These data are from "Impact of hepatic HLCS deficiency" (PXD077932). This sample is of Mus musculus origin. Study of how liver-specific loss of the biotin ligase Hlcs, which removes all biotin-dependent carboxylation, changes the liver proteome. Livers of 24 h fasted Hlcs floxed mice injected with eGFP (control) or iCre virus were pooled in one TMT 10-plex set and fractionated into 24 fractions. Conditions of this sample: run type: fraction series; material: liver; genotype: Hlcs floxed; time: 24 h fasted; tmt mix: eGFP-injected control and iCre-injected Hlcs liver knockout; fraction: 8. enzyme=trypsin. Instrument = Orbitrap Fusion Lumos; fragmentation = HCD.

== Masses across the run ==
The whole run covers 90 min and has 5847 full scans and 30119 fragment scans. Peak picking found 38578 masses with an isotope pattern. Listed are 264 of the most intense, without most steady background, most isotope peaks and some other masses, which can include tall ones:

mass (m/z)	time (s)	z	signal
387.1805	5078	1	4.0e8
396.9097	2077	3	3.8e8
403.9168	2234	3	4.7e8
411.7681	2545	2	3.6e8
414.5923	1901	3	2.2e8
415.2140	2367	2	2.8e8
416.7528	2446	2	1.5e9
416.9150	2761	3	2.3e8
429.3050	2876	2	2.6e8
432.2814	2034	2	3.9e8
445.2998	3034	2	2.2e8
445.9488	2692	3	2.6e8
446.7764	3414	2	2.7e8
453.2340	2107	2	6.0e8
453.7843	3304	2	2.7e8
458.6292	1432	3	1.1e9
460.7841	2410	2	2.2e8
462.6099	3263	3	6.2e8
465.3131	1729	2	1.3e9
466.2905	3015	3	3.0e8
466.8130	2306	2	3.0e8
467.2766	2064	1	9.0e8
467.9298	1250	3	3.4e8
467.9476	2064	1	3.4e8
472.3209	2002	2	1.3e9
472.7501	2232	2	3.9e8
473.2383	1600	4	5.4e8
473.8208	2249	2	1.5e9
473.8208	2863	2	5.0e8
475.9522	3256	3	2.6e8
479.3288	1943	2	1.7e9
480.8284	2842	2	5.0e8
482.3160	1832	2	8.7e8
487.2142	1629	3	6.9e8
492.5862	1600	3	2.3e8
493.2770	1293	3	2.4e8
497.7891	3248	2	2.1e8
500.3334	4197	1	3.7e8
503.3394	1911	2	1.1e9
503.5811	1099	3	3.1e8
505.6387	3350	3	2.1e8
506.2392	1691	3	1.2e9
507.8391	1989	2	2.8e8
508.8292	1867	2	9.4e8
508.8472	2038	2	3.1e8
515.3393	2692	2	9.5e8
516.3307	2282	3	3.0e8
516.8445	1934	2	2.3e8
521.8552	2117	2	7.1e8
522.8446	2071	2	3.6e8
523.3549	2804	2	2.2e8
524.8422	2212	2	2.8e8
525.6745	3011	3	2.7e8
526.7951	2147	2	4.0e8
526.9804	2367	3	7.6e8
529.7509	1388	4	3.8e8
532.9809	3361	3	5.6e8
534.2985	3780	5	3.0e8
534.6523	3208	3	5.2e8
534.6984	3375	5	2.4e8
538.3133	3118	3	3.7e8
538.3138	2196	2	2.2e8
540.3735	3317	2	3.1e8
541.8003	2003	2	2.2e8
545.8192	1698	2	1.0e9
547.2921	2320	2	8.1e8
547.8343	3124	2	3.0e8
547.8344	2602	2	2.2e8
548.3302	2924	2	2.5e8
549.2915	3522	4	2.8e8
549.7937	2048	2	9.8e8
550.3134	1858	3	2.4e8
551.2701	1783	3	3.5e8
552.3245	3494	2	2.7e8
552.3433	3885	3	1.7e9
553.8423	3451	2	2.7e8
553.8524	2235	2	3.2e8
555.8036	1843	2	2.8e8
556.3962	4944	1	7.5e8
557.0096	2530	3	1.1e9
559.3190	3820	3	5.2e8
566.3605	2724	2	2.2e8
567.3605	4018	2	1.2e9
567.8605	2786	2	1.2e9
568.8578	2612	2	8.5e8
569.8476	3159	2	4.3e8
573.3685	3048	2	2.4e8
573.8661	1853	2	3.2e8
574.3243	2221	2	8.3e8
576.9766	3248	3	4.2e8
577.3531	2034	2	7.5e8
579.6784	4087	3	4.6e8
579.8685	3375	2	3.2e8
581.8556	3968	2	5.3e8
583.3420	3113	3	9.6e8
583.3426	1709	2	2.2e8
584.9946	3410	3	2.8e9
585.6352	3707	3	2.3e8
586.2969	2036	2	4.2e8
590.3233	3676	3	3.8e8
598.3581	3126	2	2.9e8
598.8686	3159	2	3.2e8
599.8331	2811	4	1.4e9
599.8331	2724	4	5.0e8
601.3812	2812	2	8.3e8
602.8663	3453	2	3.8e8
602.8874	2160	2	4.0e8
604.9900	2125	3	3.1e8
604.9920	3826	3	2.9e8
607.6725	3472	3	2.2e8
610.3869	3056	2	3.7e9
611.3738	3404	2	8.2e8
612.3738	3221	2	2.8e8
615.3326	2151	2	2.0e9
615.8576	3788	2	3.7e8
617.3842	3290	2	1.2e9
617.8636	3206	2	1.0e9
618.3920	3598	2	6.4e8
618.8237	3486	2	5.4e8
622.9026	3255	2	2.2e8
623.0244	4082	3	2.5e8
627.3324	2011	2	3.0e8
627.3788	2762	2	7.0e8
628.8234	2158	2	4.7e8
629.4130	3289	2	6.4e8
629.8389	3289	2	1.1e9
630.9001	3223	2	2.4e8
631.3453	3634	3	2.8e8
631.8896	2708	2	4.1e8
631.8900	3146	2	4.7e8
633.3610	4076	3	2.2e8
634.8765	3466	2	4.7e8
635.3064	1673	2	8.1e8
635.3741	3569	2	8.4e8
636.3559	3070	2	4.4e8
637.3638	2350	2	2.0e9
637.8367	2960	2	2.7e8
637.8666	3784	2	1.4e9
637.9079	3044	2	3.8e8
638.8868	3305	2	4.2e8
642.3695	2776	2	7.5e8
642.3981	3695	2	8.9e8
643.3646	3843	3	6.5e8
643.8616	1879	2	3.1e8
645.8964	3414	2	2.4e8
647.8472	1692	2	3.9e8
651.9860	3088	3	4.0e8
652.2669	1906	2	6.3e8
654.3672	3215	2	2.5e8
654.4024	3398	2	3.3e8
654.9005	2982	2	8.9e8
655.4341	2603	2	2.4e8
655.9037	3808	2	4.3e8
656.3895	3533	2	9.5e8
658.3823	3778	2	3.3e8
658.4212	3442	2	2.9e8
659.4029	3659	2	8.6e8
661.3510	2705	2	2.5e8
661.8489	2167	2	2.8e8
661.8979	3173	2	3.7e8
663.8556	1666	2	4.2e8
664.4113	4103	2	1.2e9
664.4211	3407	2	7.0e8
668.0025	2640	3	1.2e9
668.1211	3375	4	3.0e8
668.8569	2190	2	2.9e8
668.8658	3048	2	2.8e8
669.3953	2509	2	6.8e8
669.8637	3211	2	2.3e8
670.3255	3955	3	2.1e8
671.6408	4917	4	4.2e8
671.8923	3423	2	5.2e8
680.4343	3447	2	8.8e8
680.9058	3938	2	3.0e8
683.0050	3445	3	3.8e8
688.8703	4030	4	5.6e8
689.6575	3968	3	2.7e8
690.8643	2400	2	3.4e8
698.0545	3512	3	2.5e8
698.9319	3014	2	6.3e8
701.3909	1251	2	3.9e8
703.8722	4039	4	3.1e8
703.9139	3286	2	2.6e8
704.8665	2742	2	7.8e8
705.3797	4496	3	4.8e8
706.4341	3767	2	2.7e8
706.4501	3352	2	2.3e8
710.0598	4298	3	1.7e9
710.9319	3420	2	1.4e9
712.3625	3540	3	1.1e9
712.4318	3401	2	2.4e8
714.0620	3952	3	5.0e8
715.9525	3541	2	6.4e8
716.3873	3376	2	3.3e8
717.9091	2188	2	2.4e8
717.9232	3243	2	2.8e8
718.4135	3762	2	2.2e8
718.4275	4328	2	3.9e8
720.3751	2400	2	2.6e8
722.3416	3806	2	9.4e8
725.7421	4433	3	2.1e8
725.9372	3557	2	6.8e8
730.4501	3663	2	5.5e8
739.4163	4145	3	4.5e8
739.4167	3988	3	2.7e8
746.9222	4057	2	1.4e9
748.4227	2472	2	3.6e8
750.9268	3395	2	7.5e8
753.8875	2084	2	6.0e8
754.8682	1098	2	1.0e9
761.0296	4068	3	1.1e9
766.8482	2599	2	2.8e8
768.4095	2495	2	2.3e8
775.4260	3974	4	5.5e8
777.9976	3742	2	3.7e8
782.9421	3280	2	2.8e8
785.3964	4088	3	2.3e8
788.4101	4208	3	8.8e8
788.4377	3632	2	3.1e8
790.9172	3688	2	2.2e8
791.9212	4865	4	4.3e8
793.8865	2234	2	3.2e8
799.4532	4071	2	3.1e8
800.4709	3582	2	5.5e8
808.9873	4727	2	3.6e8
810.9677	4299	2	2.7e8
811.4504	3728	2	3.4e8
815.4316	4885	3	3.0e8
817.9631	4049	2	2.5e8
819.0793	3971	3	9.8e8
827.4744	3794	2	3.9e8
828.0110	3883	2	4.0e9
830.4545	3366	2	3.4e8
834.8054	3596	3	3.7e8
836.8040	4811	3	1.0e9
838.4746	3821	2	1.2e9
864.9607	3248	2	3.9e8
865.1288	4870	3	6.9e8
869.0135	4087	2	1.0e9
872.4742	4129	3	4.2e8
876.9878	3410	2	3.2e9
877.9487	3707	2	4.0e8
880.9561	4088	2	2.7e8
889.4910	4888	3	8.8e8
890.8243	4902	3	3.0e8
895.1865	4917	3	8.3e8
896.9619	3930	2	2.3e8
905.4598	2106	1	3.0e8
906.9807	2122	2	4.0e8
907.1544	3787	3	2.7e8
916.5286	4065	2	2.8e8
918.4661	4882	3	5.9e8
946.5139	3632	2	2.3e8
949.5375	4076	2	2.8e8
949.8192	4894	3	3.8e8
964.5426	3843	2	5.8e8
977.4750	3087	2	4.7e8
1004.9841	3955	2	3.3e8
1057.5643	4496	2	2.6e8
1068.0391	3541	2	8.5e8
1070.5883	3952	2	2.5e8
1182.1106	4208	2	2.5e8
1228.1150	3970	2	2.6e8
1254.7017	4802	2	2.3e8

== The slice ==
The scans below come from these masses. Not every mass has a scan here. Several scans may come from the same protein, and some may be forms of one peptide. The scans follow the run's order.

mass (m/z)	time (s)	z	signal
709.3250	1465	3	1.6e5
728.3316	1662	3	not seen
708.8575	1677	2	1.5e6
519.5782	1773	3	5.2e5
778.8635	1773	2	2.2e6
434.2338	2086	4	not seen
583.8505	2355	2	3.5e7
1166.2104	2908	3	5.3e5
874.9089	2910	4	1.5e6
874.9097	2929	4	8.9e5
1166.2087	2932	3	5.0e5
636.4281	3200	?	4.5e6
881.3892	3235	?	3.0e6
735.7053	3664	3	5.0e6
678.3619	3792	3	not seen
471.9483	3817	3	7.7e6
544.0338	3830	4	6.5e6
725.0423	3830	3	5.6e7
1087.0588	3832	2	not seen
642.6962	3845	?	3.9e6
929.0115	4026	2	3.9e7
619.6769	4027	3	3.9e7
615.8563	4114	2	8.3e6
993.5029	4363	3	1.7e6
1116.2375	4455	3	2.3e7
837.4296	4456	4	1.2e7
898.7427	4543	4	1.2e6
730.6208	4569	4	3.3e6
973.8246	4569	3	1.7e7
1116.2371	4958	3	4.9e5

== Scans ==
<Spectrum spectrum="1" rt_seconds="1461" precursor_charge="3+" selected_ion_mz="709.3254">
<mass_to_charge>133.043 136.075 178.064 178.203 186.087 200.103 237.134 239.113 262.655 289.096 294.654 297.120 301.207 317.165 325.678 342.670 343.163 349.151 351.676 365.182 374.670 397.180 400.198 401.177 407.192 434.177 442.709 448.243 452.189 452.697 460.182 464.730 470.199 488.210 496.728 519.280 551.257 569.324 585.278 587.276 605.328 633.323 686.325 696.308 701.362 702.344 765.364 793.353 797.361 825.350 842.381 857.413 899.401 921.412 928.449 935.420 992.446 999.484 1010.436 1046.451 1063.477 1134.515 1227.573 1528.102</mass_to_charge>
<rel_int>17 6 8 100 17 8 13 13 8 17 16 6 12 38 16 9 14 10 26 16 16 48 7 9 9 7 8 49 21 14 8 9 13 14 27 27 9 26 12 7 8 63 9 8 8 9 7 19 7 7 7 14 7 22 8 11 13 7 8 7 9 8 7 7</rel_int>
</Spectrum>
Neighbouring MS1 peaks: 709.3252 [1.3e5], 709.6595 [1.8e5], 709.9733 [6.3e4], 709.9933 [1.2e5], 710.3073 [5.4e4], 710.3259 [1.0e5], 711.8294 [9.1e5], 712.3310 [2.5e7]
Annotated peaks: [(133.043, "C(cam) immonium"), (136.075, "Y immonium"), (301.207, "b1"), (349.151, "int(GQY)"), (400.198, "int(YVH)"), (448.243, "b2"), (470.199, "y5-18"), (488.210, "y5"), (519.280, "b3"), (569.324, "b4-64"), (587.276, "y6"), (605.328, "a4"), (633.323, "b4"), (793.353, "b5"), (857.413, "b6-64"), (921.412, "b6"), (928.449, "b7-64"), (935.420, "y9"), (992.446, "b7"), (999.484, "b8-64"), (1046.451, "b8-17"), (1063.477, "b8"), (1134.515, "y11")]
Possible identities:
- (+229.16)-AM(+15.99)ANC(+57.02)QAAQGQYVHTGSS, probability 99%

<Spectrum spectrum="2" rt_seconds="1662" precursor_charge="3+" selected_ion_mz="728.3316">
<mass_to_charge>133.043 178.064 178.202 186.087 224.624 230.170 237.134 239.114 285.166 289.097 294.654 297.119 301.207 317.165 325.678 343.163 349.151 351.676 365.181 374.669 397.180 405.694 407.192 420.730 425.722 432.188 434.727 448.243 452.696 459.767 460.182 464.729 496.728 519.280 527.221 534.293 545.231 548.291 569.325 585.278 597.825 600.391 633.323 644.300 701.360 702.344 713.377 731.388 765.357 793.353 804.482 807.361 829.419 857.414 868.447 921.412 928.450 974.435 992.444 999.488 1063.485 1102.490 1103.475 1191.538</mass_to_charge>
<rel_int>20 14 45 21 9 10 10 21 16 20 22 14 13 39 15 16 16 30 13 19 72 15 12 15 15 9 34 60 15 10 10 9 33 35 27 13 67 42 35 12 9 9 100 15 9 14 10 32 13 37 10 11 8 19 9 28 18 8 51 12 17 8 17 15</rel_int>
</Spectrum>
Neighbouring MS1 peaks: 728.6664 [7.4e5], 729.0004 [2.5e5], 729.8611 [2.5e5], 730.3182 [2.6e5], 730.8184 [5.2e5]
Against scan 1, this peptide measures about 57.02 Da heavier. Shared peaks include that scan's b1, b2, b3, b4, b5, b6, b7 and b8. Moved by the same mass: scan 1's y5 to 545.231 (y6 here), y6 to 644.300 (y7 here).
Annotated peaks: [(133.043, "C(cam) immonium"), (230.170, "tag ion"), (301.207, "b1"), (349.151, "int(GQY)"), (448.243, "b2"), (496.728, "y10(2+)"), (519.280, "b3"), (527.221, "y6-18"), (545.231, "y6"), (569.325, "b4-64"), (633.323, "b4"), (644.300, "y7"), (765.357, "a5"), (793.353, "b5"), (807.361, "y8"), (857.414, "b6-64"), (921.412, "b6"), (928.450, "b7-64"), (974.435, "b7-18"), (992.444, "b7"), (999.488, "b8-64"), (1063.485, "b8"), (1102.490, "y11-18"), (1103.475, "y11-17"), (1191.538, "b9")]
Possible identities:
- (+229.16)-AM(+15.99)ANC(+57.02)QAAQGQYVHTGSSG, probability 99%

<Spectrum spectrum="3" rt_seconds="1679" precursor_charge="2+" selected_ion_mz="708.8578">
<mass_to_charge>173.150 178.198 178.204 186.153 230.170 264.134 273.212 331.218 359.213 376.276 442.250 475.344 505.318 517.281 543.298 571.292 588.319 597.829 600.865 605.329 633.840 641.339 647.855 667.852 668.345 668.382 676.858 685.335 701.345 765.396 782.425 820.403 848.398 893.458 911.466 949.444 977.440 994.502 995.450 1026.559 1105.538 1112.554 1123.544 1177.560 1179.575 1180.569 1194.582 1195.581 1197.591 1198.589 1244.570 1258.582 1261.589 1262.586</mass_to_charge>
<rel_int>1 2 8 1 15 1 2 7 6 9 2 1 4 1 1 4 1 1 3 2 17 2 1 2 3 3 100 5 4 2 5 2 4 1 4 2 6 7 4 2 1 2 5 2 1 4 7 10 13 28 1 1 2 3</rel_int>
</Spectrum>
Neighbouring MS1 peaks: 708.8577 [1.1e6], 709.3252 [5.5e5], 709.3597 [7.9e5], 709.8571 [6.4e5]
Annotated peaks: [(230.170, "tag ion"), (331.218, "a1"), (359.213, "b1"), (376.276, "y1"), (442.250, "b2-64"), (505.318, "y2"), (571.292, "b3-64"), (668.382, "y3"), (676.858, "prec-64(2+)"), (685.335, "b4-64"), (765.396, "y4-17"), (782.425, "y4"), (848.398, "b5-64"), (893.458, "y5-18"), (911.466, "y5"), (977.440, "b6-64"), (994.502, "y6-64")]
Possible identities:
- (+229.16)-EM(+15.99)ENYEK(+229.16), probability 90%

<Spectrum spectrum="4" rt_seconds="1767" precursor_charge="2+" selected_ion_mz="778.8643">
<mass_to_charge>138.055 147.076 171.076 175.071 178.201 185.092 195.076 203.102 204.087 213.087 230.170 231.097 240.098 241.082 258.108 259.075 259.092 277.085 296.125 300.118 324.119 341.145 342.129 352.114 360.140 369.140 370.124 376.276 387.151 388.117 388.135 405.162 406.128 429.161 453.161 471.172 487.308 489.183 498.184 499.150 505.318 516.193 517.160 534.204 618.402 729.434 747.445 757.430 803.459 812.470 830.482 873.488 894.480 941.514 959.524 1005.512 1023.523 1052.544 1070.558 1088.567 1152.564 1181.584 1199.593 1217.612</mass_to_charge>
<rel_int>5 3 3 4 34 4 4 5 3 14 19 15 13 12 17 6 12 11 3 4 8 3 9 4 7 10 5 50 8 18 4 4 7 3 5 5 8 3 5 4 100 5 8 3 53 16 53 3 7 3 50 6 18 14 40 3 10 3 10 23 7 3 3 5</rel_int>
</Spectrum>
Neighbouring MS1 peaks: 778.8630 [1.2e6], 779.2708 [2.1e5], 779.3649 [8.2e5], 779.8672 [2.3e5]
Annotated peaks: [(147.076, "a2"), (175.071, "b2"), (203.102, "int(TE-28)"), (213.087, "int(TE-18)"), (230.170, "tag ion"), (231.097, "int(TE)"), (241.082, "int(EE-18)"), (258.108, "b3-18"), (259.075, "int(EM(+15.99)-18)"), (259.092, "int(EE)"), (277.085, "int(EM(+15.99))"), (342.129, "int(TEE-18)"), (360.140, "int(TEE)"), (370.124, "int(EEE-18)"), (376.276, "y1"), (387.151, "b4-18"), (388.117, "int(EEM(+15.99)-18)"), (388.135, "int(EEE)"), (405.162, "b4"), (406.128, "int(EEM(+15.99))"), (487.308, "y2-18"), (489.183, "int(TEEE)"), (505.318, "y2"), (516.193, "b5-18"), (534.204, "b5"), (618.402, "y3"), (729.434, "y4-18"), (747.445, "y4"), (830.482, "y5-64"), (894.480, "y5"), (959.524, "y6-64"), (1005.512, "y6-18"), (1023.523, "y6"), (1088.567, "y7-64"), (1152.564, "y7"), (1217.612, "y8-64")]
Possible identities:
- SSTEEEM(+15.99)EIEK(+229.16), probability 99%

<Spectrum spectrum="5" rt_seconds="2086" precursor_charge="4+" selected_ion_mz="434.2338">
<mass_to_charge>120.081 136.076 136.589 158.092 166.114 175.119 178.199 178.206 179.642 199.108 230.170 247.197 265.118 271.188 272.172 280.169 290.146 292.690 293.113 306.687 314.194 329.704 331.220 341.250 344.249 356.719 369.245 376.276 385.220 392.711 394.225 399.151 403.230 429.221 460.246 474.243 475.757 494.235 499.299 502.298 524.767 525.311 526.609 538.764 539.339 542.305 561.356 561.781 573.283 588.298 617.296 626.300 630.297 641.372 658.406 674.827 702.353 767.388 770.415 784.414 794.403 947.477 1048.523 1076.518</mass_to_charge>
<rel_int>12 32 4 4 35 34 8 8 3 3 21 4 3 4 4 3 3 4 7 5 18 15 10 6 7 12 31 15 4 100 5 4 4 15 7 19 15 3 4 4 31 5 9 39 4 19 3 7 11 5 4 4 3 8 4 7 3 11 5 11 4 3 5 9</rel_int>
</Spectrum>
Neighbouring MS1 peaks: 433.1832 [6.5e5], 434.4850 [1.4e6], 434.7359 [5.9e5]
Annotated peaks: [(136.076, "Y immonium"), (158.092, "y1-17"), (166.114, "y2(2+)"), (175.119, "y1"), (230.170, "tag ion"), (265.118, "int(YE-28)"), (280.169, "y4(2+)"), (293.113, "int(YE)"), (306.687, "b3(2+)"), (314.194, "y2-17"), (329.704, "y5(2+)"), (331.220, "y2"), (385.220, "y6-18(2+)"), (392.711, "b5(2+)"), (394.225, "y6(2+)"), (399.151, "int(PEGD)"), (429.221, "y3-17"), (474.243, "b6(2+)"), (475.757, "y7(2+)"), (538.764, "b7(2+)"), (542.305, "y4-17"), (561.781, "y9(2+)"), (588.298, "b8(2+)"), (617.296, "y10-18(2+)"), (626.300, "y10(2+)"), (641.372, "y5-17"), (658.406, "y5"), (674.827, "y11(2+)"), (702.353, "b10(2+)"), (767.388, "b5-17"), (770.415, "y6-17"), (784.414, "b5"), (947.477, "b6"), (1048.523, "a7"), (1076.518, "b7")]
Possible identities:
- (+229.16)-RPEGDYEVLDRR, probability 99%

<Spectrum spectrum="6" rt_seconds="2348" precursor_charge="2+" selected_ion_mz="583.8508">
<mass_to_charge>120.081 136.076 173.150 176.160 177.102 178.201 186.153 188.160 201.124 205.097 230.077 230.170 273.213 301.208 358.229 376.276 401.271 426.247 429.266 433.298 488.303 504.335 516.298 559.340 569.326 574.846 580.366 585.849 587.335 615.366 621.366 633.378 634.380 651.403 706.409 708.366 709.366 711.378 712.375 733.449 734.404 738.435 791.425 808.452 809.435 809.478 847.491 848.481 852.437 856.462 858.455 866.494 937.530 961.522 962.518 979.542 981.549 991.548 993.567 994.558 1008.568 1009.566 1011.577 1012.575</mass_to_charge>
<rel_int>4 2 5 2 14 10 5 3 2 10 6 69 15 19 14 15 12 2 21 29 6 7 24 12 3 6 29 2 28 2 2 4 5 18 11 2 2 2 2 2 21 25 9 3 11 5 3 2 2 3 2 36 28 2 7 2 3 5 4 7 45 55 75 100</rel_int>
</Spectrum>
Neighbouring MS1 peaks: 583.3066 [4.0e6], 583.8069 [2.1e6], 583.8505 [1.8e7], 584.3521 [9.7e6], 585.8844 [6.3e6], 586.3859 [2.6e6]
Annotated peaks: [(120.081, "F immonium"), (230.170, "tag ion"), (273.213, "a1"), (301.208, "b1"), (358.229, "b2"), (376.276, "y1"), (401.271, "a3"), (429.266, "b3"), (433.298, "y2"), (488.303, "a4"), (516.298, "b4"), (559.340, "a5"), (569.326, "b5-18"), (574.846, "prec-18(2+)"), (580.366, "y3"), (587.335, "b5"), (634.380, "y4-17"), (651.403, "y4"), (706.409, "a6"), (734.404, "b6"), (738.435, "y5"), (791.425, "b7"), (809.478, "y6"), (848.481, "y7-18"), (866.494, "y7")]
Possible identities:
- (+229.16)-AGASAFGK(+229.16), probability 99%

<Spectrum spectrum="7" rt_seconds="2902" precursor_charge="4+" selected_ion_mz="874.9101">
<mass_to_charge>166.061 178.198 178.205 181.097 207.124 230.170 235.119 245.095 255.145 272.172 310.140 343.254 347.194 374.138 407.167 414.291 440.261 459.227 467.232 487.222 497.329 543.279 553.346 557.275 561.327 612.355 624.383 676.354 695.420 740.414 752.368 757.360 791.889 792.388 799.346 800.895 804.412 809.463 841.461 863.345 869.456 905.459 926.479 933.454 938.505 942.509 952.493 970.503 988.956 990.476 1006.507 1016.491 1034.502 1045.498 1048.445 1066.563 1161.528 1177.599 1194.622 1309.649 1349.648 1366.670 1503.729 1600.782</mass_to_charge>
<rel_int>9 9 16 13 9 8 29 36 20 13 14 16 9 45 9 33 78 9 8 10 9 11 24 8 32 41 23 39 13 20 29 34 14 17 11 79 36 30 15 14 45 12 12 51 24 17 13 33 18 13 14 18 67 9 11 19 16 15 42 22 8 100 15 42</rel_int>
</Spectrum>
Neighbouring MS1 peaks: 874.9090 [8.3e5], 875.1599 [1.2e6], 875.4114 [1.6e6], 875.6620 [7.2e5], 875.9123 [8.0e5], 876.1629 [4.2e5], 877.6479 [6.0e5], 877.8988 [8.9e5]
Annotated peaks: [(207.124, "int(PH-28)"), (230.170, "tag ion"), (235.119, "int(PH)"), (245.095, "int(PM(+15.99))"), (255.145, "y2-17"), (272.172, "y2"), (343.254, "b1"), (374.138, "int(PM(+15.99)E)"), (407.167, "int(DPHG)"), (414.291, "b2"), (440.261, "y4"), (487.222, "int(PM(+15.99)EI)"), (497.329, "b3-64"), (553.346, "y5"), (561.327, "b3"), (612.355, "b4-64"), (624.383, "y6"), (676.354, "b4"), (695.420, "y7"), (740.414, "b5-64"), (752.368, "y14(2+)"), (791.889, "y15-18(2+)"), (792.388, "y15-17(2+)"), (800.895, "y15(2+)"), (804.412, "b5"), (809.463, "y8"), (869.456, "b6-64"), (905.459, "a6"), (933.454, "b6"), (938.505, "y9"), (970.503, "b7-64"), (988.956, "y19(2+)"), (1006.507, "a7"), (1016.491, "b7-18"), (1034.502, "b7"), (1045.498, "y20(2+)"), (1066.563, "y10"), (1177.599, "y11-17"), (1194.622, "y11"), (1309.649, "y12"), (1349.648, "y13-17"), (1366.670, "y13"), (1503.729, "y14"), (1600.782, "y15")]
Possible identities:
- (+229.16)-LAM(+15.99)DQETPM(+15.99)EISSSDPHGDQQENAALPAPR, probability 99%

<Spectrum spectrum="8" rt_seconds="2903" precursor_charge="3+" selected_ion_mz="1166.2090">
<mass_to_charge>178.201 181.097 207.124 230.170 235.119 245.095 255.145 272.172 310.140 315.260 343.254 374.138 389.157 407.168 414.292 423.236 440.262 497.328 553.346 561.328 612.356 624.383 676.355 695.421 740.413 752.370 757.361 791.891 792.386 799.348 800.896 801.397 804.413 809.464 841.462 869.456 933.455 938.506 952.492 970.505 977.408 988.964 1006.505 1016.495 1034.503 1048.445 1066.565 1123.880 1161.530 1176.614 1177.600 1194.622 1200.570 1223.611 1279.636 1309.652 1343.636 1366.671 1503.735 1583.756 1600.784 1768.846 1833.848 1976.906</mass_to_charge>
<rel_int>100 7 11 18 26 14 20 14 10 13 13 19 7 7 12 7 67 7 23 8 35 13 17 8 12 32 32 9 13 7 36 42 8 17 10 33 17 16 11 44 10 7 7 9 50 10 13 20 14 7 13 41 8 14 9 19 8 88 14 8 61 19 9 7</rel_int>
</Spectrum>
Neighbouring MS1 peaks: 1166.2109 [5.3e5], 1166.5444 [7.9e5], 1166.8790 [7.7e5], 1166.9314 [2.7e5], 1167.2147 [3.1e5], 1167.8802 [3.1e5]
Same neutral mass as scan 7, at another charge and at about the same time. The peaks in common include that scan's y11, y12, y13, y14, y14(2+), y15, y15(2+) and y19(2+).
Annotated peaks: [(207.124, "int(PH-28)"), (230.170, "tag ion"), (235.119, "int(PH)"), (245.095, "int(PM(+15.99))"), (255.145, "y2-17"), (272.172, "y2"), (315.260, "a1"), (343.254, "b1"), (374.138, "int(PM(+15.99)E)"), (407.168, "int(DPHG)"), (414.292, "b2"), (423.236, "y4-17"), (440.262, "y4"), (497.328, "b3-64"), (553.346, "y5"), (561.328, "b3"), (612.356, "b4-64"), (624.383, "y6"), (676.355, "b4"), (695.421, "y7"), (740.413, "b5-64"), (752.370, "y14(2+)"), (791.891, "y15-18(2+)"), (792.386, "y15-17(2+)"), (800.896, "y15(2+)"), (801.397, "y15(2+) 13C"), (804.413, "b5"), (809.464, "y8"), (869.456, "b6-64"), (933.455, "b6"), (938.506, "y9"), (970.505, "b7-64"), (988.964, "y19(2+)"), (1006.505, "a7"), (1016.495, "b7-18"), (1034.503, "b7"), (1066.565, "y10"), (1176.614, "y11-18"), (1177.600, "y11-17"), (1194.622, "y11"), (1309.652, "y12"), (1343.636, "b10-64"), (1366.671, "y13"), (1503.735, "y14"), (1583.756, "y15-17"), (1600.784, "y15"), (1976.906, "y19")]
Possible identities:
- (+229.16)-LAM(+15.99)DQETPM(+15.99)EISSSDPHGDQQENAALPAPR, probability 99%

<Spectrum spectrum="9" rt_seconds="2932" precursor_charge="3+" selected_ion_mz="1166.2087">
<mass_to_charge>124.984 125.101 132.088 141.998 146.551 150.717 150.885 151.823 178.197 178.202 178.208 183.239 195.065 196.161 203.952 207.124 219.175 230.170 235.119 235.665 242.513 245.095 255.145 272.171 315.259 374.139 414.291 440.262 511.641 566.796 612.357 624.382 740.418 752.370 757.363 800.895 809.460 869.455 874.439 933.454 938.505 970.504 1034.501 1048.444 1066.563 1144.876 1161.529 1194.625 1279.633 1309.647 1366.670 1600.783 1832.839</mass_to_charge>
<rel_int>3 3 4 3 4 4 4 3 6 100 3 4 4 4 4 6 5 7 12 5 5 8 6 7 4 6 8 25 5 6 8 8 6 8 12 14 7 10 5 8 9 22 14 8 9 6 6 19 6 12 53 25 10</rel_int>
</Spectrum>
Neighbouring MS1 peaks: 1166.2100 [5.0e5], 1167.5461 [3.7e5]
The same precursor as scan 8 and at about the same time. The peaks in common include scan 8's y9, y10, y11, y12, y13, y14(2+), y15 and y15(2+).
Annotated peaks: [(207.124, "int(PH-28)"), (230.170, "tag ion"), (235.119, "int(PH)"), (245.095, "int(PM(+15.99))"), (255.145, "y2-17"), (272.171, "y2"), (315.259, "a1"), (374.139, "int(PM(+15.99)E)"), (414.291, "b2"), (440.262, "y4"), (612.357, "b4-64"), (624.382, "y6"), (740.418, "b5-64"), (752.370, "y14(2+)"), (800.895, "y15(2+)"), (809.460, "y8"), (869.455, "b6-64"), (933.454, "b6"), (938.505, "y9"), (970.504, "b7-64"), (1034.501, "b7"), (1066.563, "y10"), (1144.876, "prec-64(3+)"), (1194.625, "y11"), (1309.647, "y12"), (1366.670, "y13"), (1600.783, "y15"), (1832.839, "b15-64")]
Possible identities:
- (+229.16)-LAM(+15.99)DQETPM(+15.99)EISSSDPHGDQQENAALPAPR, probability 90%

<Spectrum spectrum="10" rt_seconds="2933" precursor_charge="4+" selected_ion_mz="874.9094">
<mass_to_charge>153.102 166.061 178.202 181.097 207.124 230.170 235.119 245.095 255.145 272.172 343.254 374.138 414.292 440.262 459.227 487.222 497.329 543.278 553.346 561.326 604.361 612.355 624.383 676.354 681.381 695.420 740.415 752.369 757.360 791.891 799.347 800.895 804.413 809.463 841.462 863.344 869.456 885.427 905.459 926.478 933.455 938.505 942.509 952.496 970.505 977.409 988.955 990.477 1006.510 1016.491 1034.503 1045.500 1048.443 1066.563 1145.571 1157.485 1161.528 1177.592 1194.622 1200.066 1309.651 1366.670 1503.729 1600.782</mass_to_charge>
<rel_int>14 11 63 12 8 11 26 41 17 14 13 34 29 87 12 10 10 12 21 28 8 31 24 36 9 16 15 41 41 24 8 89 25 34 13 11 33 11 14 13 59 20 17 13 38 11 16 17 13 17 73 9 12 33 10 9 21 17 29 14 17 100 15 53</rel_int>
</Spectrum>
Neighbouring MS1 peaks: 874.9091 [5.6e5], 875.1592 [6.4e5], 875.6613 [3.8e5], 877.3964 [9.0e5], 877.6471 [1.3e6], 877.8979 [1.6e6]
The same precursor as scan 7. Recurring here: scan 7's y12, y13, y14, y14(2+), y15, y15(2+), y19(2+) and y20(2+).
Annotated peaks: [(207.124, "int(PH-28)"), (230.170, "tag ion"), (235.119, "int(PH)"), (245.095, "int(PM(+15.99))"), (255.145, "y2-17"), (272.172, "y2"), (343.254, "b1"), (374.138, "int(PM(+15.99)E)"), (414.292, "b2"), (440.262, "y4"), (487.222, "int(PM(+15.99)EI)"), (497.329, "b3-64"), (553.346, "y5"), (561.326, "b3"), (612.355, "b4-64"), (624.383, "y6"), (676.354, "b4"), (695.420, "y7"), (740.415, "b5-64"), (752.369, "y14(2+)"), (791.891, "y15-18(2+)"), (800.895, "y15(2+)"), (804.413, "b5"), (809.463, "y8"), (869.456, "b6-64"), (905.459, "a6"), (933.455, "b6"), (938.505, "y9"), (970.505, "b7-64"), (988.955, "y19(2+)"), (1006.510, "a7"), (1016.491, "b7-18"), (1034.503, "b7"), (1045.500, "y20(2+)"), (1066.563, "y10"), (1177.592, "y11-17"), (1194.622, "y11"), (1309.651, "y12"), (1366.670, "y13"), (1503.729, "y14"), (1600.782, "y15")]
Possible identities:
- (+229.16)-LAM(+15.99)DQETPM(+15.99)EISSSDPHGDQQENAALPAPR, probability 99%

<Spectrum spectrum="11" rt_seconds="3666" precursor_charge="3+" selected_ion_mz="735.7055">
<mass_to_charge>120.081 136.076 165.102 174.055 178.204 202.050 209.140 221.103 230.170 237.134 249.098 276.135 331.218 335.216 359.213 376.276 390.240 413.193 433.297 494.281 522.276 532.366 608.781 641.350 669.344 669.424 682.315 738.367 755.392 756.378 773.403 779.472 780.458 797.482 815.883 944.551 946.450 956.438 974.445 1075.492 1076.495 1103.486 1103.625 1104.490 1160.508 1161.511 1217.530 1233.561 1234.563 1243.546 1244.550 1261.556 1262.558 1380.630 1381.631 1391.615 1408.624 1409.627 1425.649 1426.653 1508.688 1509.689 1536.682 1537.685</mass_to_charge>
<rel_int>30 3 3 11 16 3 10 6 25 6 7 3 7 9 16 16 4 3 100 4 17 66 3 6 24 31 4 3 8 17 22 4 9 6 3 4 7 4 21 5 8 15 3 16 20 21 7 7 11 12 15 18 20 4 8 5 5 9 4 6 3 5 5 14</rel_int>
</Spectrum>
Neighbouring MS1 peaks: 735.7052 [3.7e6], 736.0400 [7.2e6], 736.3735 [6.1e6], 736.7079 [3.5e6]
Annotated peaks: [(120.081, "F immonium"), (136.076, "Y immonium"), (209.140, "int(HV-28)"), (230.170, "tag ion"), (237.134, "int(HV)"), (276.135, "int(FQ)"), (331.218, "a1"), (335.216, "y4(2+)"), (359.213, "b1"), (376.276, "y1"), (413.193, "int(FQH)"), (433.297, "y2"), (494.281, "a2"), (522.276, "b2"), (532.366, "y3"), (641.350, "a3"), (669.344, "b3"), (669.424, "y4"), (738.367, "b4-18"), (756.378, "b4"), (780.458, "y5-17"), (797.482, "y5"), (944.551, "y6"), (946.450, "a5"), (956.438, "b5-18"), (974.445, "b5"), (1075.492, "a6"), (1103.486, "b6"), (1104.490, "b6 13C"), (1160.508, "b7"), (1161.511, "b7 13C"), (1233.561, "a8"), (1234.563, "a8 13C"), (1243.546, "b8-18"), (1244.550, "b8-18 13C"), (1261.556, "b8"), (1262.558, "b8 13C"), (1380.630, "a9"), (1408.624, "b9"), (1508.688, "a10"), (1509.689, "a10 13C"), (1536.682, "b10")]
Possible identities:
- (+229.16)-EYFSW(+31.99)EGTFQHVGK(+229.16), probability 90%

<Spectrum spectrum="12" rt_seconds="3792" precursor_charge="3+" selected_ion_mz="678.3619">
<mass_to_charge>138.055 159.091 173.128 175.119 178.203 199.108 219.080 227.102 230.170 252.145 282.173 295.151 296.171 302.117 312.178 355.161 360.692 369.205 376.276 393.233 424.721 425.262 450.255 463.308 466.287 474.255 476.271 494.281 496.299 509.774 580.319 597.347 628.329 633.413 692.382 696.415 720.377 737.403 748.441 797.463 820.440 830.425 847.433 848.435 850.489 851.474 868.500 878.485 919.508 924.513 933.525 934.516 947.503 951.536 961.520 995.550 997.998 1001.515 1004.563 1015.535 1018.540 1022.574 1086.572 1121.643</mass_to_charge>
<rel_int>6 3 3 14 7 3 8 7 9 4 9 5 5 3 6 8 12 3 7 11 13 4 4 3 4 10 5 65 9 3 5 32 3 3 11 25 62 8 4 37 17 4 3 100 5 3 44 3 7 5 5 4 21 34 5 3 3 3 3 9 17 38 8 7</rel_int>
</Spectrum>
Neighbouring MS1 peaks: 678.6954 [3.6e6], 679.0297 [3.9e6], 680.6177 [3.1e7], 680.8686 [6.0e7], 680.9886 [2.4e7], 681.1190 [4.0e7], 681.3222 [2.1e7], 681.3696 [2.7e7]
Annotated peaks: [(175.119, "y1"), (199.108, "int(TP)"), (219.080, "int(AM(+15.99))"), (227.102, "int(PE)"), (230.170, "tag ion"), (295.151, "y2-17"), (312.178, "y2"), (355.161, "int(PEQ)"), (393.233, "b1"), (425.262, "y3"), (466.287, "a2"), (476.271, "b2-18"), (494.281, "b2"), (496.299, "y4"), (580.319, "y5-17"), (597.347, "y5"), (692.382, "a4"), (696.415, "y6"), (720.377, "b4"), (797.463, "y7"), (820.440, "a5"), (830.425, "b5-18"), (848.435, "b5"), (850.489, "y8-18"), (851.474, "y8-17"), (868.500, "y8"), (919.508, "a6"), (947.503, "b6"), (951.536, "y9-64"), (1001.515, "b7-17"), (1015.535, "y9"), (1018.540, "b7"), (1022.574, "y10-64"), (1086.572, "y10"), (1121.643, "y11-64")]
Possible identities:
- (+229.16)-YTPEQVAM(+15.99)ATVTALHR, probability 99%

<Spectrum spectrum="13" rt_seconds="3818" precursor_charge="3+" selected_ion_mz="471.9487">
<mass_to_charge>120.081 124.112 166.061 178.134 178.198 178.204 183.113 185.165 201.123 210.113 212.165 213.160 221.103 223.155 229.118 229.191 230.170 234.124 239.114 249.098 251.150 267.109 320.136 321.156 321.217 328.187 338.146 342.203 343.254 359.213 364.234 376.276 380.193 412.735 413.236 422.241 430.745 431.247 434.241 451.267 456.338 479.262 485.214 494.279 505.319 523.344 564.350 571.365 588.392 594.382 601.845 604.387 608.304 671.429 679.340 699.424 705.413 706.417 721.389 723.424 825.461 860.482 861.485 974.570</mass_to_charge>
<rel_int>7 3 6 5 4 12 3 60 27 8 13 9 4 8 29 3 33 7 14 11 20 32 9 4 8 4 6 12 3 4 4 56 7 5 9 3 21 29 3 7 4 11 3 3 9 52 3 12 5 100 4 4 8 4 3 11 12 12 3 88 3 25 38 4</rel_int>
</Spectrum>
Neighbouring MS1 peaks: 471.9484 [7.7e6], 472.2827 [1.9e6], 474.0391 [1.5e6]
Annotated peaks: [(120.081, "F immonium"), (185.165, "a2"), (201.123, "int(LD-28)"), (213.160, "b2"), (223.155, "int(LH-28)"), (229.118, "int(LD)"), (230.170, "tag ion"), (239.114, "int(HE-28)"), (249.098, "int(HE-18)"), (251.150, "int(LH)"), (267.109, "int(HE)"), (320.136, "int(HEA-18)"), (328.187, "b3"), (338.146, "int(HEA)"), (342.203, "int(LDL)"), (364.234, "int(LLH)"), (376.276, "y1"), (380.193, "int(LHE)"), (430.745, "y5(2+)"), (479.262, "int(DLLH)"), (485.214, "int(HEAF)"), (523.344, "y2"), (594.382, "y3"), (705.413, "y4-18"), (723.424, "y4"), (860.482, "y5")]
Possible identities:
- VLDLLHEAFK(+229.16), probability 99%

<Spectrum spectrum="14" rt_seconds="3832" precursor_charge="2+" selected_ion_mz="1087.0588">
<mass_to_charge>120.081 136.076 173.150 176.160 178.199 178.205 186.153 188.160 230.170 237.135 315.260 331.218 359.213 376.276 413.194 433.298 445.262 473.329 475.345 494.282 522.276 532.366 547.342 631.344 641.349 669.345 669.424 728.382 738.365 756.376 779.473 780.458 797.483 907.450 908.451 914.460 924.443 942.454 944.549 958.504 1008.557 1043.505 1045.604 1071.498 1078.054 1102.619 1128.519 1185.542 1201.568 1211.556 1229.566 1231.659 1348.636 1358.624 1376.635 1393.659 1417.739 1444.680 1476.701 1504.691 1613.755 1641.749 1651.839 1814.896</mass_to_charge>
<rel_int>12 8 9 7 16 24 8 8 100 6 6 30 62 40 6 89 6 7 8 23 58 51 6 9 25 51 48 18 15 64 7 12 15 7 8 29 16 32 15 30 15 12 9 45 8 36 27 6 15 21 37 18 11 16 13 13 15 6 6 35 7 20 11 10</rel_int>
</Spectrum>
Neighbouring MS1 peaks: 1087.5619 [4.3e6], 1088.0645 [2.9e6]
Compared with scan 11, this peptide measures about 31.99 Da lighter. Recurring here: that scan's b3, b4, y1, y2, y3, y4, y5 and y6. Shifted by that mass: scan 11's b5 to 942.454, b6 to 1071.498, b7 to 1128.519, b8 to 1229.566, b9 to 1376.635.
Annotated peaks: [(120.081, "F immonium"), (136.076, "Y immonium"), (230.170, "tag ion"), (237.135, "int(HV)"), (331.218, "a1"), (359.213, "b1"), (376.276, "y1"), (413.194, "int(FQH)"), (433.298, "y2"), (494.282, "a2"), (522.276, "b2"), (532.366, "y3"), (641.349, "a3"), (669.345, "b3"), (669.424, "y4"), (728.382, "a4"), (738.365, "b4-18"), (756.376, "b4"), (780.458, "y5-17"), (797.483, "y5"), (914.460, "a5"), (924.443, "b5-18"), (942.454, "b5"), (944.549, "y6"), (1043.505, "a6"), (1045.604, "y7"), (1071.498, "b6"), (1078.054, "prec-18(2+)"), (1102.619, "y8"), (1128.519, "b7"), (1201.568, "a8"), (1211.556, "b8-18"), (1229.566, "b8"), (1231.659, "y9"), (1348.636, "a9"), (1358.624, "b9-18"), (1376.635, "b9"), (1417.739, "y10"), (1476.701, "a10"), (1504.691, "b10"), (1613.755, "a11"), (1641.749, "b11"), (1651.839, "y12"), (1814.896, "y13")]
Possible identities:
- (+229.16)-EYFSWEGTFQHVGK(+229.16), probability 99%

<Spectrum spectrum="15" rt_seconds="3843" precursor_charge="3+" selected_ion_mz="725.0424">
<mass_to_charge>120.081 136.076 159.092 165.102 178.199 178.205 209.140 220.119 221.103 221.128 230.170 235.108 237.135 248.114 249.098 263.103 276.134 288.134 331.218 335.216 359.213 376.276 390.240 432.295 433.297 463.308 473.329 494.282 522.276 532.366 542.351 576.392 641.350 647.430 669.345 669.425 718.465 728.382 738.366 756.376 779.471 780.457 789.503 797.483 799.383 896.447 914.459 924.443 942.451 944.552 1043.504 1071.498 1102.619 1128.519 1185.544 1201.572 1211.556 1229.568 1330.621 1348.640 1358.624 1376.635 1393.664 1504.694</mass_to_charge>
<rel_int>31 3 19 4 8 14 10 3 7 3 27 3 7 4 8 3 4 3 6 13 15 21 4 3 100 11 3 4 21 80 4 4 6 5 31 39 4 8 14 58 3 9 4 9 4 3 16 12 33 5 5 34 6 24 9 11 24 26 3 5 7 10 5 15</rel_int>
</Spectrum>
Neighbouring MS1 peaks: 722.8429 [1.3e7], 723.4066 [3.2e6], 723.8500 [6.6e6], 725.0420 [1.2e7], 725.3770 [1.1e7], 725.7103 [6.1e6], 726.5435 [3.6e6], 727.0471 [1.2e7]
Same neutral mass as scan 14, at another charge and at about the same time. The peaks in common include that scan's b10, y1, y2, y3, y4, y5, y6 and y8.
Annotated peaks: [(120.081, "F immonium"), (136.076, "Y immonium"), (159.092, "W immonium"), (209.140, "int(HV-28)"), (230.170, "tag ion"), (235.108, "int(FS)"), (237.135, "int(HV)"), (276.134, "int(FQ)"), (331.218, "a1"), (335.216, "y4(2+)"), (359.213, "b1"), (376.276, "y1"), (433.297, "y2"), (494.282, "a2"), (522.276, "b2"), (532.366, "y3"), (641.350, "a3"), (669.345, "b3"), (669.425, "y4"), (728.382, "a4"), (738.366, "b4-18"), (756.376, "b4"), (780.457, "y5-17"), (797.483, "y5"), (914.459, "a5"), (924.443, "b5-18"), (942.451, "b5"), (944.552, "y6"), (1043.504, "a6"), (1071.498, "b6"), (1102.619, "y8"), (1128.519, "b7"), (1201.572, "a8"), (1211.556, "b8-18"), (1229.568, "b8"), (1348.640, "a9"), (1358.624, "b9-18"), (1376.635, "b9"), (1504.694, "b10")]
Possible identities:
- (+229.16)-EYFSWEGTFQHVGK(+229.16), probability 99%

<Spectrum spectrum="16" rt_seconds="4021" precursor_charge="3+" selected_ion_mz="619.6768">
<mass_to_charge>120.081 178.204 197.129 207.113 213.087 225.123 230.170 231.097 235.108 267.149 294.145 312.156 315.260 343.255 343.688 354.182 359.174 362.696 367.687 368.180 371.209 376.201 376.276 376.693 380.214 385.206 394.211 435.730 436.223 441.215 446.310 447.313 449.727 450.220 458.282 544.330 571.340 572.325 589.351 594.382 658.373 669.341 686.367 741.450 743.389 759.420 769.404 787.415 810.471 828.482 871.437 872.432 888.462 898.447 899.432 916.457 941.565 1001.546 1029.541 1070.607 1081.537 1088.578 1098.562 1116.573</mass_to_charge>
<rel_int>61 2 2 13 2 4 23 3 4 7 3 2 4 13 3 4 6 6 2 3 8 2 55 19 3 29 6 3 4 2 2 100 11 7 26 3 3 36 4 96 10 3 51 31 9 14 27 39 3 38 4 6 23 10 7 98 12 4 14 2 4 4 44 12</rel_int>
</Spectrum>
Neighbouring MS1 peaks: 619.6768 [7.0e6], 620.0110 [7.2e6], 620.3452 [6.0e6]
Annotated peaks: [(120.081, "F immonium"), (207.113, "int(SF-28)"), (213.087, "int(TE-18)"), (230.170, "tag ion"), (231.097, "int(TE)"), (235.108, "int(SF)"), (315.260, "a1"), (343.255, "b1"), (376.276, "y1"), (447.313, "y2"), (458.282, "b2"), (544.330, "a3"), (572.325, "b3"), (594.382, "y3"), (658.373, "a4"), (669.341, "b4-17"), (686.367, "b4"), (741.450, "y4"), (759.420, "a5"), (769.404, "b5-18"), (787.415, "b5"), (810.471, "y5-18"), (828.482, "y5"), (888.462, "a6"), (898.447, "b6-18"), (899.432, "b6-17"), (916.457, "b6"), (941.565, "y6"), (1001.546, "a7"), (1029.541, "b7"), (1070.607, "y7"), (1088.578, "a8"), (1098.562, "b8-18"), (1116.573, "b8")]
Possible identities:
- (+229.16)-LDNNTELSFFAK(+229.16), probability 99%

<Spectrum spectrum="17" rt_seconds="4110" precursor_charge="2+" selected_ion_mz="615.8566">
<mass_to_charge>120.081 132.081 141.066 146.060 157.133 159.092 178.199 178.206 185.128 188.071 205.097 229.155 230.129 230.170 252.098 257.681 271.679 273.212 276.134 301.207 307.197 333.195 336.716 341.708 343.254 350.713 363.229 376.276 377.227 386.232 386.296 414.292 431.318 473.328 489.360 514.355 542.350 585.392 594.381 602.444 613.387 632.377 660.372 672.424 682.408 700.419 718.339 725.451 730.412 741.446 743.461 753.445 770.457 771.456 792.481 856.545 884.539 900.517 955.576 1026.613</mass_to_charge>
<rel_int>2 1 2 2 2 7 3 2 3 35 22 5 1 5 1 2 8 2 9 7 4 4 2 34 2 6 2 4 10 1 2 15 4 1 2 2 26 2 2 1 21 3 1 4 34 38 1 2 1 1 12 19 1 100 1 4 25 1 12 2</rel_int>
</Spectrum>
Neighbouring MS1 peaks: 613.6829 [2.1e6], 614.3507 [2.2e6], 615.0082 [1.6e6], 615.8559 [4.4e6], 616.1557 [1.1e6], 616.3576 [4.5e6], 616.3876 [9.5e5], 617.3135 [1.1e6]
Annotated peaks: [(157.133, "int(AL-28)"), (159.092, "W immonium"), (185.128, "int(AL)"), (205.097, "y1"), (230.170, "tag ion"), (273.212, "a1"), (276.134, "y2"), (301.207, "b1"), (386.296, "a2"), (414.292, "b2"), (514.355, "a3"), (542.350, "b3"), (585.392, "a4"), (613.387, "b4"), (672.424, "a5"), (682.408, "b5-18"), (700.419, "b5"), (743.461, "a6"), (753.445, "b6-18"), (771.456, "b6"), (856.545, "a7"), (884.539, "b7"), (955.576, "b8"), (1026.613, "b9")]
Possible identities:
- (+229.16)-ALQASALAAW, probability 99%

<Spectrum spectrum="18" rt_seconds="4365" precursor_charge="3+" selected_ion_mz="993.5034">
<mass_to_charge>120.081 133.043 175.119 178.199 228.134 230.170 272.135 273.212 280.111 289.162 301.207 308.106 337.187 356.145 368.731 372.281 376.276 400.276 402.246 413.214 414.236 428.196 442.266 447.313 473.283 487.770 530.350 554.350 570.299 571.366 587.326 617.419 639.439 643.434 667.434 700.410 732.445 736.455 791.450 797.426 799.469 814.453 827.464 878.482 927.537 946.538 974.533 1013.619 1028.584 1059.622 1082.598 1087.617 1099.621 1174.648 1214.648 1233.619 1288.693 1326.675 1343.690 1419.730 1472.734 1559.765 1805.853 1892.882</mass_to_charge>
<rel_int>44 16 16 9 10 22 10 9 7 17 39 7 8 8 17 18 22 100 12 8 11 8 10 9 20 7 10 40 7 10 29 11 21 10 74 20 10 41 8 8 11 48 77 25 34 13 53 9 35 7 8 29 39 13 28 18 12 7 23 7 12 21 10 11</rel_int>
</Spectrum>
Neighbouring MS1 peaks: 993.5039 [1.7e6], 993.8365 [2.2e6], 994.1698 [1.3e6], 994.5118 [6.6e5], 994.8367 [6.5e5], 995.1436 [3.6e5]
Annotated peaks: [(120.081, "F immonium"), (133.043, "C(cam) immonium"), (175.119, "y1"), (228.134, "int(LN)"), (230.170, "tag ion"), (272.135, "y2-17"), (273.212, "a1"), (280.111, "int(C(+57.02)F-28)"), (289.162, "y2"), (301.207, "b1"), (308.106, "int(C(+57.02)F)"), (372.281, "a2"), (400.276, "b2"), (402.246, "y3"), (413.214, "int(NLNA)"), (428.196, "int(PGIC(+57.02))"), (442.266, "int(TLNL)"), (473.283, "y4"), (554.350, "b4"), (570.299, "y5-17"), (587.326, "y5"), (639.439, "a5"), (667.434, "b5"), (700.410, "y6"), (797.426, "y7-17"), (799.469, "a6"), (814.453, "y7"), (827.464, "b6"), (927.537, "y8"), (946.538, "a7"), (974.533, "b7"), (1028.584, "y9"), (1059.622, "a8"), (1082.598, "y10-17"), (1087.617, "b8"), (1099.621, "y10"), (1174.648, "b9"), (1214.648, "y11"), (1288.693, "b11"), (1326.675, "y12-17"), (1343.690, "y12"), (1419.730, "b12"), (1472.734, "y13"), (1559.765, "y14")]
Possible identities:
- (+229.16)-AVPGIC(+57.02)FLSGGMSEEDATLNLNAINR, probability 99%

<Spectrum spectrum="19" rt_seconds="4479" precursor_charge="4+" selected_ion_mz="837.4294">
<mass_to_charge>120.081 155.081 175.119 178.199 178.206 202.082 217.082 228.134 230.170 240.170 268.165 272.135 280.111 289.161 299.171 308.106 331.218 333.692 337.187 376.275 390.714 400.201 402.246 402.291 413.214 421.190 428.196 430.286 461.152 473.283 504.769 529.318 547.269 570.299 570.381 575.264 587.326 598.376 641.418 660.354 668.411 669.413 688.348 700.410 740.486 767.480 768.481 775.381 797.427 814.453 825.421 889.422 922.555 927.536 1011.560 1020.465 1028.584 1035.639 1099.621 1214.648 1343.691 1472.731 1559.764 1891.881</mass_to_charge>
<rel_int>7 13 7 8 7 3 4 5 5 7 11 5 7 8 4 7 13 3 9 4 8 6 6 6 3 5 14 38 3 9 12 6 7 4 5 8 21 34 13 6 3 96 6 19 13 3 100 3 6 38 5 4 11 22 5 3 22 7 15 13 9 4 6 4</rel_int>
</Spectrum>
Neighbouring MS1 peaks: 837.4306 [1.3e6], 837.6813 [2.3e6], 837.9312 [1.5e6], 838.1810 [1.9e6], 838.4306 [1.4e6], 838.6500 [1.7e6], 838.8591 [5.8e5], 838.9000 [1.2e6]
Relative to scan 18, this peptide measures about 368.20 Da heavier. Shared peaks include scan 18's y7, y8, y9, y10, y11, y12, y13 and y14. Shifted by that mass: that scan's b1 to 669.413 (b5 here), b2 to 768.481 (b6 here), b4 to 922.555 (b8 here), b5 to 1035.639 (b9 here).
Annotated peaks: [(120.081, "F immonium"), (155.081, "int(PG)"), (175.119, "y1"), (202.082, "int(SGG)"), (217.082, "int(SE)"), (228.134, "int(LN)"), (230.170, "tag ion"), (268.165, "int(VPA)"), (272.135, "y2-17"), (280.111, "int(C(+57.02)F-28)"), (289.161, "y2"), (299.171, "int(LNA)"), (308.106, "int(C(+57.02)F)"), (331.218, "b1"), (402.246, "y3"), (402.291, "a2"), (413.214, "int(NLNA)"), (421.190, "int(IC(+57.02)F)"), (428.196, "int(PGIC(+57.02))"), (430.286, "b2"), (461.152, "int(SEED)"), (473.283, "y4"), (570.299, "y5-17"), (570.381, "a4"), (575.264, "int(PGIC(+57.02)F)"), (587.326, "y5"), (598.376, "b4"), (641.418, "a5"), (669.413, "b5"), (688.348, "int(PGIC(+57.02)FL)"), (700.410, "y6"), (740.486, "a6"), (768.481, "b6"), (797.427, "y7-17"), (814.453, "y7"), (922.555, "b8"), (927.536, "y8"), (1011.560, "y9-17"), (1028.584, "y9"), (1035.639, "b9"), (1099.621, "y10"), (1214.648, "y11"), (1343.691, "y12"), (1472.731, "y13"), (1559.764, "y14"), (1891.881, "y18")]
Possible identities:
- (+229.16)-TVPAAVPGIC(+57.02)FLSGGMSEEDATLNLNAINR, probability 99%

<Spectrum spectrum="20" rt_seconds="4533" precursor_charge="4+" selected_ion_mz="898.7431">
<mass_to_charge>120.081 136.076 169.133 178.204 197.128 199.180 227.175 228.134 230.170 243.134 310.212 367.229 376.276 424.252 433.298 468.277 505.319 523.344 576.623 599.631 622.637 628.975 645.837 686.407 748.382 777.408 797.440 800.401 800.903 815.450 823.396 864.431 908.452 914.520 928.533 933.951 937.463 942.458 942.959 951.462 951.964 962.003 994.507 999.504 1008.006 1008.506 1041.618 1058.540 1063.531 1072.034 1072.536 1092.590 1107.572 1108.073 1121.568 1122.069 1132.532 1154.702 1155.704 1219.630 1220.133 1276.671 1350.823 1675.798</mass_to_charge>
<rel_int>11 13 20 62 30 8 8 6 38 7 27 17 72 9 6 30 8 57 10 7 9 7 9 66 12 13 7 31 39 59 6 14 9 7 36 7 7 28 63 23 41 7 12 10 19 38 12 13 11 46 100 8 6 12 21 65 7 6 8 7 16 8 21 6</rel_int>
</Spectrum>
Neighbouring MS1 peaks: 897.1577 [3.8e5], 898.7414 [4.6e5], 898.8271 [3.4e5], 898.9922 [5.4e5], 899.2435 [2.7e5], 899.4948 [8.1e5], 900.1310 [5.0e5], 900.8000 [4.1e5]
Annotated peaks: [(120.081, "F immonium"), (136.076, "Y immonium"), (169.133, "int(VP-28)"), (197.128, "int(VP)"), (199.180, "int(LL-28)"), (227.175, "int(LL)"), (228.134, "int(QV)"), (230.170, "tag ion"), (243.134, "int(LE)"), (310.212, "int(PVL)"), (367.229, "b1"), (376.276, "y1"), (424.252, "int(QVPV)"), (468.277, "b2"), (523.344, "y2"), (576.623, "b13(3+)"), (645.837, "b9(2+)"), (686.407, "y3"), (777.408, "b5"), (797.440, "y4-18"), (800.401, "b12(2+)"), (800.903, "b12(2+) 13C"), (815.450, "y4"), (864.431, "b13(2+)"), (928.533, "y5"), (942.458, "b15-18(2+)"), (942.959, "b15-18(2+) 13C"), (951.462, "b15(2+)"), (951.964, "b15(2+) 13C"), (1008.006, "b16(2+)"), (1008.506, "b16(2+) 13C"), (1041.618, "y6"), (1063.531, "b17-17(2+)"), (1072.034, "b17(2+)"), (1072.536, "b17(2+) 13C"), (1121.568, "b18(2+)"), (1154.702, "y7"), (1155.704, "y7 13C"), (1219.630, "b20(2+)"), (1220.133, "b20(2+) 13C"), (1350.823, "y9")]
Possible identities:
- (+229.16)-HTPPDVEREPPDQSSIQVPVLLLEYFK(+229.16), probability 99%

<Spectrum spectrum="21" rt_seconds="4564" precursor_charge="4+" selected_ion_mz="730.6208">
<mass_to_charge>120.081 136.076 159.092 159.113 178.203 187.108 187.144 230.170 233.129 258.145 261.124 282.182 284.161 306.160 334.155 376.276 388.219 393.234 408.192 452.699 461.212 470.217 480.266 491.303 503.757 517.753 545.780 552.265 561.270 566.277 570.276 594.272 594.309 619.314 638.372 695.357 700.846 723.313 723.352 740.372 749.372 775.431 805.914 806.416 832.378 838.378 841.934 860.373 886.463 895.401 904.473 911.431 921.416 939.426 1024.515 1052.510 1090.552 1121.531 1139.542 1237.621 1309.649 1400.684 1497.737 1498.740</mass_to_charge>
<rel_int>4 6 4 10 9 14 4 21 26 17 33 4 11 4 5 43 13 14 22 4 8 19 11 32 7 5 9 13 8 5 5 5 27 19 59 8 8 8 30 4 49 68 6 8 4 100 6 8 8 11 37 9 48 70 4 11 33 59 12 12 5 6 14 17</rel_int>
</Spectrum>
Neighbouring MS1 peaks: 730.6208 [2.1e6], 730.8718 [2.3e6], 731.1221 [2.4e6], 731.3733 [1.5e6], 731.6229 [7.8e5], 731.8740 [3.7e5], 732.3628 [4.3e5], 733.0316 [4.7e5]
Annotated peaks: [(120.081, "F immonium"), (136.076, "Y immonium"), (159.092, "W immonium"), (159.113, "int(SV-28)"), (187.108, "int(SV)"), (230.170, "tag ion"), (233.129, "int(PY-28)"), (258.145, "int(SVA)"), (261.124, "int(PY)"), (282.182, "int(ALP)"), (306.160, "int(FW-28)"), (334.155, "int(FW)"), (376.276, "y1"), (388.219, "y4(2+)"), (393.234, "b1"), (408.192, "int(PYF)"), (480.266, "b2"), (491.303, "y2"), (545.780, "y6(2+)"), (594.272, "int(PYFW)"), (594.309, "b3"), (619.314, "y7(2+)"), (638.372, "y3"), (695.357, "a4"), (700.846, "y8(2+)"), (723.313, "int(PYFWE)"), (723.352, "b4"), (740.372, "y9-18(2+)"), (749.372, "y9(2+)"), (775.431, "y4"), (805.914, "y10(2+)"), (806.416, "y10(2+) 13C"), (838.378, "b5"), (860.373, "int(PYFWEH)"), (886.463, "y5-18"), (904.473, "y5"), (911.431, "a6"), (921.416, "b6-18"), (939.426, "b6"), (1024.515, "a7"), (1052.510, "b7"), (1090.552, "y6"), (1121.531, "b8-18"), (1139.542, "b8"), (1237.621, "y7"), (1309.649, "b10"), (1400.684, "y8"), (1497.737, "y9"), (1498.740, "y9 13C")]
Possible identities:
- (+229.16)-YSNEDTLSVALPYFWEHFDK(+229.16), probability 99%

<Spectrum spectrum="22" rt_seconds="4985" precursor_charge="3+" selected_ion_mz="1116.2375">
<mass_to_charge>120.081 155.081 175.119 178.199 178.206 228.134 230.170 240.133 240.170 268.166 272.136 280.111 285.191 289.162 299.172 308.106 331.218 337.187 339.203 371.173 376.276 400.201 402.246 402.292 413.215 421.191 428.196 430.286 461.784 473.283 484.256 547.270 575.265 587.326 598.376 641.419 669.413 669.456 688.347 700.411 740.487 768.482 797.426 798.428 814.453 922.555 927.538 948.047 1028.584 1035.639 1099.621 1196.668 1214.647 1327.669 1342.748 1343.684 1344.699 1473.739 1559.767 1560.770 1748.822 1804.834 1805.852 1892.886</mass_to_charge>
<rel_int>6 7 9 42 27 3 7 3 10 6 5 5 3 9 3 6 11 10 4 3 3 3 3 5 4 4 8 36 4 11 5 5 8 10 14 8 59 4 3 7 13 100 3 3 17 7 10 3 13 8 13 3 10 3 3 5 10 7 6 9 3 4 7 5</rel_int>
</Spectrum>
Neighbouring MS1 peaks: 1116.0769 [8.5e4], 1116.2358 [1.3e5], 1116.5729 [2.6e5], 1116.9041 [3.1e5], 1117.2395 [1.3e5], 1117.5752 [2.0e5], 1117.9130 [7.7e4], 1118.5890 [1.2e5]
Same neutral mass as scan 19, at another charge, but 8 min later. Recurring here: that scan's y6, y7, y8, y9, y10, y11, y12 and y14.
Annotated peaks: [(120.081, "F immonium"), (155.081, "int(PG)"), (175.119, "y1"), (228.134, "int(LN)"), (230.170, "tag ion"), (240.133, "int(PAA)"), (268.166, "int(VPA)"), (272.136, "y2-17"), (280.111, "int(C(+57.02)F-28)"), (289.162, "y2"), (299.172, "int(LNA)"), (308.106, "int(C(+57.02)F)"), (331.218, "b1"), (339.203, "int(VPAA)"), (402.246, "y3"), (402.292, "a2"), (413.215, "int(NLNA)"), (421.191, "int(IC(+57.02)F)"), (428.196, "int(PGIC(+57.02))"), (430.286, "b2"), (473.283, "y4"), (575.265, "int(PGIC(+57.02)F)"), (587.326, "y5"), (598.376, "b4"), (641.419, "a5"), (669.413, "b5"), (688.347, "int(PGIC(+57.02)FL)"), (700.411, "y6"), (740.487, "a6"), (768.482, "b6"), (797.426, "y7-17"), (798.428, "y7-17 13C"), (814.453, "y7"), (922.555, "b8"), (927.538, "y8"), (1028.584, "y9"), (1035.639, "b9"), (1099.621, "y10"), (1214.647, "y11"), (1342.748, "b11"), (1343.684, "y12"), (1559.767, "y14"), (1560.770, "y14 13C"), (1804.834, "y17"), (1805.852, "y17 13C")]
Possible identities:
- (+229.16)-TVPAAVPGIC(+57.02)FLSGGMSEEDATLNLNAINR, probability 99%

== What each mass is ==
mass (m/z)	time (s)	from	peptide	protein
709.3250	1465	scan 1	(+229.16)-AM(+15.99)ANC(+57.02)QAAQGQYVHTGSS	Aldob
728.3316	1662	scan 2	(+229.16)-AM(+15.99)ANC(+57.02)QAAQGQYVHTGSSG	Aldob
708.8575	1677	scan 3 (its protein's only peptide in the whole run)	(+229.16)-EM(+15.99)ENYEK(+229.16)	Thoc7 (rests on one peptide)
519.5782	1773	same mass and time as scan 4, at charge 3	SSTEEEM(+15.99)EIEK(+229.16)	Golgb1
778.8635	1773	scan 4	SSTEEEM(+15.99)EIEK(+229.16)	Golgb1
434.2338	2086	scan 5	(+229.16)-RPEGDYEVLDRR	Golgb1
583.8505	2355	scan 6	(+229.16)-AGASAFGK(+229.16)	Etfa
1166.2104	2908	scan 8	(+229.16)-LAM(+15.99)DQETPM(+15.99)EISSSDPHGDQQENAALPAPR	Dtx3l
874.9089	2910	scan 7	(+229.16)-LAM(+15.99)DQETPM(+15.99)EISSSDPHGDQQENAALPAPR	Dtx3l
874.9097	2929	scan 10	(+229.16)-LAM(+15.99)DQETPM(+15.99)EISSSDPHGDQQENAALPAPR	Dtx3l
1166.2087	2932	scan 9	(+229.16)-LAM(+15.99)DQETPM(+15.99)EISSSDPHGDQQENAALPAPR	Dtx3l
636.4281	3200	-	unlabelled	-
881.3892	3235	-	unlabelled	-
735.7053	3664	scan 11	(+229.16)-EYFSW(+31.99)EGTFQHVGK(+229.16)	Eef1g
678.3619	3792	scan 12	(+229.16)-YTPEQVAM(+15.99)ATVTALHR	Aldob
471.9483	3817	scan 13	VLDLLHEAFK(+229.16)	Dtx3l
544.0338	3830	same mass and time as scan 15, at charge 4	(+229.16)-EYFSWEGTFQHVGK(+229.16)	Eef1g
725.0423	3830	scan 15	(+229.16)-EYFSWEGTFQHVGK(+229.16)	Eef1g
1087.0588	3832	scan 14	(+229.16)-EYFSWEGTFQHVGK(+229.16)	Eef1g
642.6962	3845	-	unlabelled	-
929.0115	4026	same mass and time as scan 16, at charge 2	(+229.16)-LDNNTELSFFAK(+229.16)	Idh1
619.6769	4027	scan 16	(+229.16)-LDNNTELSFFAK(+229.16)	Idh1
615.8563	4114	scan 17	(+229.16)-ALQASALAAW	Aldob
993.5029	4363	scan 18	(+229.16)-AVPGIC(+57.02)FLSGGMSEEDATLNLNAINR	Aldob
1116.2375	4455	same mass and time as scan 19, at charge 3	(+229.16)-TVPAAVPGIC(+57.02)FLSGGMSEEDATLNLNAINR	Aldob
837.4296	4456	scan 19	(+229.16)-TVPAAVPGIC(+57.02)FLSGGMSEEDATLNLNAINR	Aldob
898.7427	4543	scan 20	(+229.16)-HTPPDVEREPPDQSSIQVPVLLLEYFK(+229.16)	Dtx3l
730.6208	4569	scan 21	(+229.16)-YSNEDTLSVALPYFWEHFDK(+229.16)	Eef1g
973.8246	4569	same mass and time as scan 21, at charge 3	(+229.16)-YSNEDTLSVALPYFWEHFDK(+229.16)	Eef1g
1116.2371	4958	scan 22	(+229.16)-TVPAAVPGIC(+57.02)FLSGGMSEEDATLNLNAINR	Aldob

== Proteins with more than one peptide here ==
- Scans 1, 2, 12, 17, 18, 19 and 22: 6 peptides of Fructose-bisphosphate aldolase B (Aldob, Q91Y97). These scans cover residues 244-289, 305-314 and 332-350 of its 364 residues.
- Scans 4 and 5: 2 peptides of Golgb1 protein (Golgb1, B2RWW2). These scans cover residues 140-150 and 594-605 of its 3238 residues.
- Scans 7, 8, 9, 10, 13 and 20: 3 peptides of E3 ubiquitin-protein ligase DTX3L (Dtx3l, Q3UIR3). These scans cover residues 226-252, 524-553 and 681-690 of its 748 residues.
- Scans 11, 14, 15 and 21: 2 peptides of Elongation factor 1-gamma (Eef1g, Q9D8N0). These scans cover residues 297-316 and 415-428 of its 437 residues.